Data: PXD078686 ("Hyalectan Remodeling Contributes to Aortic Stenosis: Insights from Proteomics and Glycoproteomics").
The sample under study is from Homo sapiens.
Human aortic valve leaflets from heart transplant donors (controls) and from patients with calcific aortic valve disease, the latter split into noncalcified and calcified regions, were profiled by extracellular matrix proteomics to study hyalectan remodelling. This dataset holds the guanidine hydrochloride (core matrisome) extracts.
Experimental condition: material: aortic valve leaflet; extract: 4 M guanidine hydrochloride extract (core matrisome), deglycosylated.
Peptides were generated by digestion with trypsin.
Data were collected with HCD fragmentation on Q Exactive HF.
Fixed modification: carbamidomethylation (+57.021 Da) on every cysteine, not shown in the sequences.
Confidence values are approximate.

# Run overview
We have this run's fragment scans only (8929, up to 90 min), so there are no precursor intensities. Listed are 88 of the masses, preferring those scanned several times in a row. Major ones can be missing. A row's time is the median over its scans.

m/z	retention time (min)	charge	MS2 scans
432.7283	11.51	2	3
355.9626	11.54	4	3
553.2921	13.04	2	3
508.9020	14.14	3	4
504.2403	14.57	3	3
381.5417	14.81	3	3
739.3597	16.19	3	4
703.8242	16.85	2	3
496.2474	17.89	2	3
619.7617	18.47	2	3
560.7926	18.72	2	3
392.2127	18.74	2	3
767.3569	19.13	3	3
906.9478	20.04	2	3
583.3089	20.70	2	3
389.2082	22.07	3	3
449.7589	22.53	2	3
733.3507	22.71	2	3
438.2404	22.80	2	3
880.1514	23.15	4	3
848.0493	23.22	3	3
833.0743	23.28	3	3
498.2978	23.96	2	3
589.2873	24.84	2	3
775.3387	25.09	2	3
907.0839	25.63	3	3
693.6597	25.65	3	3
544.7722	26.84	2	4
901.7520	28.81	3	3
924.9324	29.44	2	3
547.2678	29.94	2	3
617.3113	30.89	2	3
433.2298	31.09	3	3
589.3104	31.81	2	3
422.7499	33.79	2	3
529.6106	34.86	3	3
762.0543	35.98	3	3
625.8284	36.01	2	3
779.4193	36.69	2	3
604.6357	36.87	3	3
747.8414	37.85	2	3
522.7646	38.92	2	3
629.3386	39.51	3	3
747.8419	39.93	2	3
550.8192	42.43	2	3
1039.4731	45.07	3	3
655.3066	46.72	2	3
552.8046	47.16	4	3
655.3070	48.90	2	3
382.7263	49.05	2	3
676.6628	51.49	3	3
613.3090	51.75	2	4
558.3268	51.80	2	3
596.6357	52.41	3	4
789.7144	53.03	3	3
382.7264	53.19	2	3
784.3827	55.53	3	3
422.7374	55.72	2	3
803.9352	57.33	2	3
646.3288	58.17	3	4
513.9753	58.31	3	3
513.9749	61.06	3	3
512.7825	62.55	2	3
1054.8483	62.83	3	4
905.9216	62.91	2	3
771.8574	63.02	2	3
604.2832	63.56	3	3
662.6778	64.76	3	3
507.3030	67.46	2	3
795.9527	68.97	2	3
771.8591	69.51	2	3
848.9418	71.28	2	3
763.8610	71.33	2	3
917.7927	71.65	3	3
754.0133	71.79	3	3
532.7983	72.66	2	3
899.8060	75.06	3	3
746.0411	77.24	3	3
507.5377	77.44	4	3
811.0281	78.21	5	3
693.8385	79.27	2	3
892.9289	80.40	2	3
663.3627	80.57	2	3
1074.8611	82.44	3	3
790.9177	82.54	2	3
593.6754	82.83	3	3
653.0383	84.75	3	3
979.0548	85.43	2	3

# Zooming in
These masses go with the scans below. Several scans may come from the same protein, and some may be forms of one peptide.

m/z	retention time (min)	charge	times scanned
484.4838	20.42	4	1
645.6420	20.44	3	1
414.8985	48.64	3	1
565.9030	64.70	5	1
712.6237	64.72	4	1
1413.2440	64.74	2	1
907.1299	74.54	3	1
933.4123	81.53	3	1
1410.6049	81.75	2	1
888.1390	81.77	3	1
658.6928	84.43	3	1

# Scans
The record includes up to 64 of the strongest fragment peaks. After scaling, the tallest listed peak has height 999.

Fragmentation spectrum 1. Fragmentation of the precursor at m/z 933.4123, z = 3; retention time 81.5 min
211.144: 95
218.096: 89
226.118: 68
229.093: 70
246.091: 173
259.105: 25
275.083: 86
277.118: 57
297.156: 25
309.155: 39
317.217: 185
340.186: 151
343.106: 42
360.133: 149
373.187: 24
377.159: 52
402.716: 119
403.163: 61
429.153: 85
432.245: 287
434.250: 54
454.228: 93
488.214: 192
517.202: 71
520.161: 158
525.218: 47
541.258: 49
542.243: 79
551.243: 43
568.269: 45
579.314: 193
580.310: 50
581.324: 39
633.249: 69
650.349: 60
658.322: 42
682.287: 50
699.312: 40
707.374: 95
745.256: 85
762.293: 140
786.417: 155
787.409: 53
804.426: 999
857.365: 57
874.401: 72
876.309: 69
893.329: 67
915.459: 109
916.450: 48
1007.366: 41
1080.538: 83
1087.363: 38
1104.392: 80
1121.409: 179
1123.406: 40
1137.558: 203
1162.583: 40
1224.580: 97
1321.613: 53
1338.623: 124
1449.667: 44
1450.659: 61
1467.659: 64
Best match: NMNCIEMGGNPLENSGFEPGAFDGLK
Confidence: 99%
Protein: Biglycan (BGN, P21810)
Annotated peaks:
- y3 +GLK, 317.22
- y4 +D, 432.25
- y5 +F, 579.31
- y6 +A, 650.35
- y7 +G, 707.37
- y8 +P, 804.43
- y8^2, 402.72
- y10 +FE, 1080.54
- y11 +G, 1137.56
- y12 +S, 1224.58
- y13 +N, 1338.62
- y14 +E, 1467.66
- b2 +NM, 246.09
- b3 +N, 360.13
- b4 +C, 520.16
- b5 +I, 633.25
- b6 +E, 762.29
- b7 +M, 893.33
- b9 +GG, 1007.37
- b10 +N, 1121.41
- y8-H2O, 786.42
- y8-NH3, 787.41
- y9-H2O, 915.46
- y9-NH3, 916.45
- y13-NH3, 1321.61
- y14-H2O, 1449.67
- y14-NH3, 1450.66
- b3-NH3, 343.11
- b6-NH3, 745.26
- b7-NH3, 876.31
- b10-NH3, 1104.39
- a2, 218.10
- PL internal, 211.14
- PGA internal, 226.12
- GGN internal, 229.09
- NSG internal, 259.11
- NC internal, 275.08
- FE internal, 277.12
- PLE internal, 340.19
- PGAF internal, 373.19
- CIE internal, 403.16
- NPLE internal, 454.23
- PGAFD internal, 488.21
- PLENS internal, 541.26

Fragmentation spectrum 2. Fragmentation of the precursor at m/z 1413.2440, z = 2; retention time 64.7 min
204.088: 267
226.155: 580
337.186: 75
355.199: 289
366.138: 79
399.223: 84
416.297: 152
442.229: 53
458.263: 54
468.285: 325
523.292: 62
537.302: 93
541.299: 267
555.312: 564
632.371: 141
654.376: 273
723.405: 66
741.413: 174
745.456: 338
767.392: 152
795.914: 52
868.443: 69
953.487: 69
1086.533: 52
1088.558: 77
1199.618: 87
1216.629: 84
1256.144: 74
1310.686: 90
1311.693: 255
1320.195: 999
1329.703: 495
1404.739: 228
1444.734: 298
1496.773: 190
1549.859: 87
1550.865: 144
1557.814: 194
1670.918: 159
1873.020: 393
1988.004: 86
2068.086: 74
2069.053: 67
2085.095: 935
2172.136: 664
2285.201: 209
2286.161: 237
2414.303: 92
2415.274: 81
Best match: SVPKEISPDTTLLDLQNNDISELRK
Confidence: 99%
Protein: Biglycan (BGN, P21810)
Annotated peaks:
- y3 +LRK, 416.30
- y5 +SE, 632.37
- y6 +I, 745.46
- y9 +NND, 1088.56
- y10 +Q, 1216.63
- y11 +L, 1329.70
- y12 +D, 1444.73
- y13 +L, 1557.81
- y14 +L, 1670.92
- y16 +TT, 1873.02
- y17 +D, 1988.00
- y18 +P, 2085.10
- y19 +S, 2172.14
- y20 +I, 2285.20
- y23^2 +PKE, 1320.20
- b5, 541.30
- b6 +I, 654.38
- b7 +S, 741.41
- b9 +PD, 953.49
- b14, 1496.77
- y10-NH3, 1199.62
- y11-H2O, 1311.69
- y18-NH3, 2068.09
- b5-H2O, 523.29
- b7-H2O, 723.41
- precursor-NH3^2, 1404.74
- PK internal, 226.16
- PKE-H2O internal, 337.19
- PKE internal, 355.20
- KEIS internal, 458.26
- PKEIS internal, 555.31

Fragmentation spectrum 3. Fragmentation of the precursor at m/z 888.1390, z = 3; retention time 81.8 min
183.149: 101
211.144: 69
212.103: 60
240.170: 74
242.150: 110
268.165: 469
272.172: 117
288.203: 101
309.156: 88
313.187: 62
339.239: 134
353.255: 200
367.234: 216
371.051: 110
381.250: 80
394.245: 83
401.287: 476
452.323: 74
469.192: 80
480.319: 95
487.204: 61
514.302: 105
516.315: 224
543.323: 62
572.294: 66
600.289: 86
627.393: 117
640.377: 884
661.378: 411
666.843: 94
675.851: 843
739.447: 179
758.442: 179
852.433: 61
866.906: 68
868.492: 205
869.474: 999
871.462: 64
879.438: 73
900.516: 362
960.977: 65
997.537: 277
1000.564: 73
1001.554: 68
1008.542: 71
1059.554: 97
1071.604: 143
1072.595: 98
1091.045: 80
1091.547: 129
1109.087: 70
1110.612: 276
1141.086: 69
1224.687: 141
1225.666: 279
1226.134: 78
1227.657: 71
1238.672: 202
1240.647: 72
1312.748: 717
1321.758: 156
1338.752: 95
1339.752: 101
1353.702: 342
Best match: LPGLVFLYM[+15.9949]EKN[+0.9840]QLEEVPSALPR with an M+2 precursor
Confidence: 90%
Protein: Prolargin (PRELP, P51888)
Annotated peaks:
- y2 +PR, 272.17
- y5 +SAL, 543.32
- y6 +P, 640.38
- y7 +V, 739.45
- y8 +E, 868.49
- y9 +E, 997.54
- y10 +L, 1110.61
- y11 +Q, 1238.67
- y12 +N[+0.9840], 1353.70
- y15^2 +M[+15.9949]EK, 879.44
- y16^2 +Y, 960.98
- y18^2 +FL, 1091.05
- b2 +LP, 211.14
- b3 +G, 268.17
- b4 +L, 381.25
- b5 +V, 480.32
- b6 +F, 627.39
- b18^2, 1059.55
- a2, 183.15
- a3, 240.17
- a4, 353.26
- a5, 452.32
- PGLV internal, 367.23
- PGLVF internal, 514.30
- y18^2 13C, 1091.55

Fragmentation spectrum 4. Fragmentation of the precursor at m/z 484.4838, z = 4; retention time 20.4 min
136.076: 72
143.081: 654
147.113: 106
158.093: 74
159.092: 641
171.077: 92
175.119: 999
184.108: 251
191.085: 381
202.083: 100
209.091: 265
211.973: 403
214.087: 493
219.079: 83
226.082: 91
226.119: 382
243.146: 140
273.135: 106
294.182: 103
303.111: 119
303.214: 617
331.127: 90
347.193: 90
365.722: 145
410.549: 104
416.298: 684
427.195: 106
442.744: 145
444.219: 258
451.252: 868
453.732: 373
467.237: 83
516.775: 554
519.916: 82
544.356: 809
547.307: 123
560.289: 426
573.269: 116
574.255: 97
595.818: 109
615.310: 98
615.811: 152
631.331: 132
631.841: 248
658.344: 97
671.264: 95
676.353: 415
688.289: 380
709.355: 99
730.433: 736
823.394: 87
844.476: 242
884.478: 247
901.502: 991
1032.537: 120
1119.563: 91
Best match: NKSNEDQSMGNWQIKR
Confidence: 99%
Protein: Prelamin-A/C (LMNA, P02545)
Annotated peaks:
- y1 +R, 175.12
- y2 +K, 303.21
- y3 +I, 416.30
- y4 +Q, 544.36
- y5 +W, 730.43
- y5^2, 365.72
- y6 +N, 844.48
- y7 +G, 901.50
- y7^2, 451.25
- y8 +M, 1032.54
- y8^2, 516.78
- y9 +S, 1119.56
- y9^2, 560.29
- b2 +NK, 243.15
- b4 +SN, 444.22
- b5 +E, 573.27
- b6 +D, 688.29
- y1-NH3, 158.09
- y7-NH3, 884.48
- y7-NH3^2, 442.74
- y10-H2O^2, 615.31
- y10-NH3^2, 615.81
- b2-NH3, 226.12
- b4-NH3, 427.20
- b6-NH3, 671.26
- SM-CO internal, 191.09
- SN internal, 202.08
- SM internal, 219.08
- MGN internal, 303.11
- SNE internal, 331.13
- immonium W, 159.09

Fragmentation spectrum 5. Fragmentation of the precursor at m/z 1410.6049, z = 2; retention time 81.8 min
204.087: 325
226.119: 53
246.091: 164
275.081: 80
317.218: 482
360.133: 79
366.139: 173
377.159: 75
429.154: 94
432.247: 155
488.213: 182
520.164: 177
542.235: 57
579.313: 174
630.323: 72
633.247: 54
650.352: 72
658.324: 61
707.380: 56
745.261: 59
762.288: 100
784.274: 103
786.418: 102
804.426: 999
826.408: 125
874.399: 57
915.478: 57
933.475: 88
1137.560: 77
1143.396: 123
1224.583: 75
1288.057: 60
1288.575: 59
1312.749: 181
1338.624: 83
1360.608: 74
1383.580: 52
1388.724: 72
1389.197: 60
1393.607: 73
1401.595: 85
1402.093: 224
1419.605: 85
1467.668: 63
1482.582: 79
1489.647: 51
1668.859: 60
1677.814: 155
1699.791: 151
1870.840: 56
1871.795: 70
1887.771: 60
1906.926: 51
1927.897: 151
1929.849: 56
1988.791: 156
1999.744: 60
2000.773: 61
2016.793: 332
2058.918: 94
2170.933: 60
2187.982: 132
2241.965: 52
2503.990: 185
Against scan 1, this peptide measures about 21.98 Da heavier. Recurring here: that scan's y4, y5, y6, y7, y8, y11, y12 and y13. Shifted by that mass: scan 1's y14 to 1489.65.
Best match: NMNCIEMGGNPLENSGFEPGAFDGLK + a sodium ion in place of a proton (+21.982 Da) (site open)
Confidence: 90%
Protein: Biglycan (BGN, P21810)
Annotated peaks:
- y3 +GLK, 317.22
- y4 +D, 432.25
- y5 +F, 579.31
- y6 +A, 650.35
- y7 +G, 707.38
- y8 +P, 804.43
- y9 +E, 933.48
- y11 +GF, 1137.56
- y12 +S, 1224.58
- y13 +N, 1338.62
- y14 +E[+21.9819], 1489.65
- y16 +PL, 1699.79
- y18 +GN, 1870.84
- y19 +G, 1927.90
- y20 +M, 2058.92
- y21 +E, 2187.98
- y24^2 +NCI, 1288.06
- b2 +NM, 246.09
- b3 +N, 360.13
- b4 +C, 520.16
- b5 +I, 633.25
- b6 +E, 762.29
- b13, 1482.58
- b17, 1887.77
- b18 +E, 2016.79
- b23, 2503.99
- y8-H2O, 786.42
- y21-NH3, 2170.93
- b6-NH3, 745.26
- b18-NH3, 1999.74
- a18, 1988.79
- precursor-H2O^2, 1401.60
- precursor-NH3^2, 1402.09
- PGA internal, 226.12
- NC internal, 275.08
- PGAFD internal, 488.21

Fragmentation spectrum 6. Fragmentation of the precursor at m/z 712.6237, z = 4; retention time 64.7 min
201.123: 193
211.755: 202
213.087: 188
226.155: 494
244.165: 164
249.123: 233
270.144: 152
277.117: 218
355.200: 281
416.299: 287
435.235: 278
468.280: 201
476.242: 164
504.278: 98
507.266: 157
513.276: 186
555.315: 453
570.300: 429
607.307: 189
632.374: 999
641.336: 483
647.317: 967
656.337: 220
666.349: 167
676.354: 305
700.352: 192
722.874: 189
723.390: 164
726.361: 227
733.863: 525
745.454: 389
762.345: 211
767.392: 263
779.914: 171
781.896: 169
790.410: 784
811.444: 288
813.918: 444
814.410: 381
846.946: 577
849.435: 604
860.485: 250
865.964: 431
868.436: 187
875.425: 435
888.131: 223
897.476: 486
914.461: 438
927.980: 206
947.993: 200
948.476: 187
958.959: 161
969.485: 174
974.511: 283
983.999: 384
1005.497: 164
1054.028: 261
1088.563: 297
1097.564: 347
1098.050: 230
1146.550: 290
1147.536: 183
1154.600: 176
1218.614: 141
Compared with scan 2, this peptide measures about 21.99 Da heavier. The peaks in common include that scan's y3, y5, y6 and y9.
Best match: SVPKEISPDTTLLDLQNNDISELRK with a sodium ion in place of a proton (+21.982 Da) (unlocalised)
Confidence: 90%
Protein: Biglycan (BGN, P21810)
Annotated peaks:
- y3 +LRK, 416.30
- y5 +SE, 632.37
- y6 +I, 745.45
- y7 +D, 860.49
- y8 +N, 974.51
- y9 +N, 1088.56
- y12^2 +D[+21.9819]LQ, 733.86
- y13^2 +L, 790.41
- y14^2 +L, 846.95
- y15^2 +T, 897.48
- y16^2 +T, 947.99
- y17^2 +D, 1005.50
- y18^2 +P, 1054.03
- y19^2 +S, 1097.56
- y21^2 +EI, 1218.61
- y13-NH3^2, 781.90
- b7-H2O, 723.39
- PKEI internal, 468.28
- PKEIS internal, 555.32

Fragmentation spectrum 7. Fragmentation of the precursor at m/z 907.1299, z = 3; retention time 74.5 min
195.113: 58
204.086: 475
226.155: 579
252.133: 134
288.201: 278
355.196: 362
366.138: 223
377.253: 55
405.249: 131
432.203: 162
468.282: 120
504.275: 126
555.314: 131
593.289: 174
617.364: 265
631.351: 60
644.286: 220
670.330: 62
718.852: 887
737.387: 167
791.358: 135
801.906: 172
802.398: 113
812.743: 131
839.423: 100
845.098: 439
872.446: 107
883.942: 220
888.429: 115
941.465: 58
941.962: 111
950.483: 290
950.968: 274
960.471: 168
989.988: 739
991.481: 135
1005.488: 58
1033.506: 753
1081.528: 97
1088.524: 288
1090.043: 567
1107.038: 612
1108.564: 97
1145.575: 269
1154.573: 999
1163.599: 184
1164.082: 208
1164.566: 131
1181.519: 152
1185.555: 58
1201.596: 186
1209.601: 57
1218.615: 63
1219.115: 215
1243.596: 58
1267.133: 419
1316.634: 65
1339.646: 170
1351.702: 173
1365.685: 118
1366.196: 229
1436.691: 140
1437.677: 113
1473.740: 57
Relative to scan 6, this peptide measures about 128.10 Da lighter. Moved by the same mass, divided by the ion's charge: that scan's y3 to 288.20 (y2 here), y5 to 504.28 (y4 here), y6 to 617.36 (y5 here), y9 to 960.47 (y8 here), y16^2 to 883.94 (y15^2 here).
Best match: SVPKEISPDTTLLDLQNNDISELR with a sodium ion in place of a proton (+21.982 Da) (unlocalised)
Confidence: 90%
Protein: Biglycan (BGN, P21810)
Annotated peaks:
- y2 +LR, 288.20
- y4 +SE, 504.28
- y5 +I, 617.36
- y8 +NND, 960.47
- y9 +Q, 1088.52
- y10 +L, 1201.60
- y15^2, 883.94
- y16^2 +D, 941.47
- y17^2 +P, 989.99
- y18^2 +S, 1033.51
- y19^2 +I, 1090.04
- y20^2 +E, 1154.57
- y21^2 +K, 1218.62
- y21^3, 812.74
- y22^2 +P, 1267.13
- y22^3, 845.10
- b20^2, 1108.56
- y19-NH3^2, 1081.53
- y20-H2O^2, 1145.58
- y21-H2O^2, 1209.60
- PKE internal, 355.20
- PKEI internal, 468.28
- PKEIS internal, 555.31
- y16^2 13C, 941.96

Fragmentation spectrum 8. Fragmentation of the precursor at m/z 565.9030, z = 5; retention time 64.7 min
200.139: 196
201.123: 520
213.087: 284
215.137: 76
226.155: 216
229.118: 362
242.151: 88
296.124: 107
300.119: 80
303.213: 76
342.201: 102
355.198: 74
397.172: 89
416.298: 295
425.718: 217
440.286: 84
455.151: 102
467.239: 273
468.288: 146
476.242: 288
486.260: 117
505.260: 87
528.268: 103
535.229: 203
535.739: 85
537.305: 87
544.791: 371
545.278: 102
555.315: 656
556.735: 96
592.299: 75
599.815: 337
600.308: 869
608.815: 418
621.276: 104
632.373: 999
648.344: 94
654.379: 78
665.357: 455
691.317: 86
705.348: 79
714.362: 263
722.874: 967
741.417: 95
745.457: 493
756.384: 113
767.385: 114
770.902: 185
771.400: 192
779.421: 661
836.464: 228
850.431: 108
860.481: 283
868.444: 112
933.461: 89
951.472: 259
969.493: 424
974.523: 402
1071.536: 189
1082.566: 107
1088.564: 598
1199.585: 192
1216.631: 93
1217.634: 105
Same neutral mass as scan 2, at another charge and at about the same time. The peaks in common include scan 2's b6, b7, y3, y5, y6, y9 and y10.
Best match: SVPKEISPDTTLLDLQNNDISELRK
Confidence: 99%
Protein: Biglycan (BGN, P21810)
Annotated peaks:
- y2 +RK, 303.21
- y3 +L, 416.30
- y5 +SE, 632.37
- y6 +I, 745.46
- y7 +D, 860.48
- y8 +N, 974.52
- y9 +N, 1088.56
- y9^2, 544.79
- y10 +Q, 1216.63
- y10^2, 608.82
- y11^2 +L, 665.36
- y12^2 +D, 722.87
- y13^2 +L, 779.42
- b6, 654.38
- b7 +S, 741.42
- y3-NH3^2, 200.14
- y9-NH3, 1071.54
- y10-NH3, 1199.59
- y10-H2O^2, 599.82
- y10-NH3^2, 600.31
- y12-NH3^2, 714.36
- y13-NH3^2, 770.90
- IS internal, 201.12
- PD internal, 213.09
- TL internal, 215.14
- PK internal, 226.16
- LD internal, 229.12
- LQ internal, 242.15
- SPD internal, 300.12
- LLD internal, 342.20
- PKE internal, 355.20
- PDTTL internal, 528.27
- PKEIS internal, 555.32
- y13-NH3^2 13C, 771.40
- y10 13C, 1217.63

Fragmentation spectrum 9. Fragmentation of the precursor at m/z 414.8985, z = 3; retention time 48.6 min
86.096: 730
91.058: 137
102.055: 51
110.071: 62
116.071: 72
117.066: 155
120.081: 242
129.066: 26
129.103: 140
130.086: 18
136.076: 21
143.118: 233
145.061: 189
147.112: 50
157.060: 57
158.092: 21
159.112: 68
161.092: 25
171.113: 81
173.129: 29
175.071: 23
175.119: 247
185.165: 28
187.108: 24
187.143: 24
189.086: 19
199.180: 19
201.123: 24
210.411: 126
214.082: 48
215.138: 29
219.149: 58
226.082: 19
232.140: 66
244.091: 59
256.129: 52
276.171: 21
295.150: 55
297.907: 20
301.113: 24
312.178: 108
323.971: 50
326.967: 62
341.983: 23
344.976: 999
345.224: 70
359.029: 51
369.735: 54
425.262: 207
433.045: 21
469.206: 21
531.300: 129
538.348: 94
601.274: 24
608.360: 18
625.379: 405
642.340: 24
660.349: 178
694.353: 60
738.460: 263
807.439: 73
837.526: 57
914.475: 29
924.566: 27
Best match: SGSSSVLSLLHR
Confidence: 99%
Protein: Galactose-3-O-sulfotransferase 4 (GAL3ST4, Q96RP7)
Annotated peaks:
- y1 +R, 175.12
- y2 +H, 312.18
- y3 +L, 425.26
- y4 +L, 538.35
- y5 +S, 625.38
- y6 +L, 738.46
- y6^2, 369.74
- y7 +V, 837.53
- y8 +S, 924.57
- b2 +SG, 145.06
- y1-NH3, 158.09
- y2-NH3, 295.15
- b3-H2O, 214.08
- b4-H2O, 301.11
- a2, 117.07
- SS-H2O internal, 157.06
- SV-CO internal, 159.11
- LS-CO internal, 173.13
- SS internal, 175.07
- SV internal, 187.11
- LS internal, 201.12
- immonium L/I, 86.10
- immonium H, 110.07

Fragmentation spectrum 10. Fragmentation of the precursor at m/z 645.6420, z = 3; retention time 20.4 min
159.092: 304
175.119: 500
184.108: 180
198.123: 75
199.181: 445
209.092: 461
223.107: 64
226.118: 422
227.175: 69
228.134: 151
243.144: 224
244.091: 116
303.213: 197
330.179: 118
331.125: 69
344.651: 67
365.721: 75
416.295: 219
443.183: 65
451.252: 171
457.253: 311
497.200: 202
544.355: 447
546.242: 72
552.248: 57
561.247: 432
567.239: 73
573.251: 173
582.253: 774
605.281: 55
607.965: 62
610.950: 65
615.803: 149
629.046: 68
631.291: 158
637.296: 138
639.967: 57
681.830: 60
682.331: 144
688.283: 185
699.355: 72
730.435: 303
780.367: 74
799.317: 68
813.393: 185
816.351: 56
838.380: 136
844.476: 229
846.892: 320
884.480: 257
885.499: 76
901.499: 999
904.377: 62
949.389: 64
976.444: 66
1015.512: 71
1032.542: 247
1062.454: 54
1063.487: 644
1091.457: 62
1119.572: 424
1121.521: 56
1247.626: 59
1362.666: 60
Same neutral mass as scan 4, at another charge and at about the same time. The peaks in common include scan 4's y4, y5, y5^2, y6, y7, y7^2, y8 and y9.
Best match: NKSNEDQSMGNWQIKR
Confidence: 99%
Protein: Prelamin-A/C (LMNA, P02545)
Annotated peaks:
- y1 +R, 175.12
- y2 +K, 303.21
- y3 +I, 416.30
- y4 +Q, 544.36
- y5 +W, 730.44
- y5^2, 365.72
- y6 +N, 844.48
- y7 +G, 901.50
- y7^2, 451.25
- y8 +M, 1032.54
- y9 +S, 1119.57
- y10 +Q, 1247.63
- y11 +D, 1362.67
- y11^2, 681.83
- y14^2 +SNE, 846.89
- b2 +NK, 243.14
- b3 +S, 330.18
- b6 +NED, 688.28
- b6^2, 344.65
- b7 +Q, 816.35
- b10 +SMG, 1091.46
- y7-NH3, 884.48
- y8-NH3, 1015.51
- y10-NH3^2, 615.80
- y14-NH3^2, 838.38
- b2-NH3, 226.12
- b7-NH3, 799.32
- b8-H2O^2, 443.18
- precursor-NH3^3, 639.97
- NE internal, 244.09
- SNE internal, 331.13
- immonium W, 159.09

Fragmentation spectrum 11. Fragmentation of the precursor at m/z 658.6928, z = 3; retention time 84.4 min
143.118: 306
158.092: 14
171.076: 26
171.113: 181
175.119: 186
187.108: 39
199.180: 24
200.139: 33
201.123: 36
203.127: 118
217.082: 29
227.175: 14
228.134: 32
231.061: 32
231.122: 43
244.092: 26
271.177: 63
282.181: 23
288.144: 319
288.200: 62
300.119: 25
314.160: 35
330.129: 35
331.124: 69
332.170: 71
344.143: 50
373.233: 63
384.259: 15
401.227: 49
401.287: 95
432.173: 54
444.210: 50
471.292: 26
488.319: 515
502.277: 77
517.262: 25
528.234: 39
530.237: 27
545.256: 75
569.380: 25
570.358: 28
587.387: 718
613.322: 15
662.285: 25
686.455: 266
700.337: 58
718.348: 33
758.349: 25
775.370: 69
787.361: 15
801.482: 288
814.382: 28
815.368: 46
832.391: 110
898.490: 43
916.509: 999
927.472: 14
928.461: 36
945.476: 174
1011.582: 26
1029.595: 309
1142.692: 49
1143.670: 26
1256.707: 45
Best match: AVN[+0.9840]ITSENLIDDVVSLIR with an M+2 precursor
Confidence: 75%
Other candidates: AVNITSEN[+0.9840]LIDDVVSLIR with an M+2 precursor, 15%
Protein: Complement component C9 (C9, P02748)
Annotated peaks (first sequence):
- y1 +R, 175.12
- y2 +I, 288.20
- y3 +L, 401.29
- y4 +S, 488.32
- y5 +V, 587.39
- y6 +V, 686.46
- y7 +D, 801.48
- y8 +D, 916.51
- y9 +I, 1029.60
- b2 +AV, 171.11
- y1-NH3, 158.09
- y2-NH3, 271.18
- y3-NH3, 384.26
- y4-NH3, 471.29
- y5-H2O, 569.38
- y5-NH3, 570.36
- y8-H2O, 898.49
- y9-H2O, 1011.58
- a2, 143.12
- VS internal, 187.11
- LI-CO internal, 199.18
- NL-CO internal, 200.14
- SL internal, 201.12
- SE internal, 217.08
- LI internal, 227.18
- NL internal, 228.13
- DD internal, 231.06
- EN internal, 244.09
- DDV internal, 330.13
- SEN internal, 331.12
- IDD internal, 344.14
- TSEN internal, 432.17
- SENL internal, 444.21

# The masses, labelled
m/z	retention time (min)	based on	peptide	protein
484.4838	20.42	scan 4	NKSNEDQSMGNWQIKR	LMNA
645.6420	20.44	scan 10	NKSNEDQSMGNWQIKR	LMNA
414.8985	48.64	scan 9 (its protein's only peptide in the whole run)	SGSSSVLSLLHR	GAL3ST4 (rests on one peptide)
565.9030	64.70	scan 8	SVPKEISPDTTLLDLQNNDISELRK	BGN
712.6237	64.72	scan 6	SVPKEISPDTTLLDLQNNDISELRK with a sodium ion in place of a proton (+21.982 Da); the site is not settled	BGN
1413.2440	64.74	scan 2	SVPKEISPDTTLLDLQNNDISELRK	BGN
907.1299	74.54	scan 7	SVPKEISPDTTLLDLQNNDISELR, carrying a sodium ion in place of a proton (+21.982 Da) at an undetermined site	BGN
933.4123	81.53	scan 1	NMNCIEMGGNPLENSGFEPGAFDGLK	BGN
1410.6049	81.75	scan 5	NMNCIEMGGNPLENSGFEPGAFDGLK and a sodium ion in place of a proton (+21.982 Da), position not fixed by the fragments	BGN
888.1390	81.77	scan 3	LPGLVFLYM[+15.9949]EKN[+0.9840]QLEEVPSALPR with an M+2 precursor	PRELP
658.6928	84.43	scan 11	AVN[+0.9840]ITSENLIDDVVSLIR with an M+2 precursor (uncertain)	C9

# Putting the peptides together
- Scans 1, 2, 5, 6, 7 and 8: 3 peptides of Biglycan (BGN, P21810). These scans cover residues 83-107 and 184-209 of its 368 residues.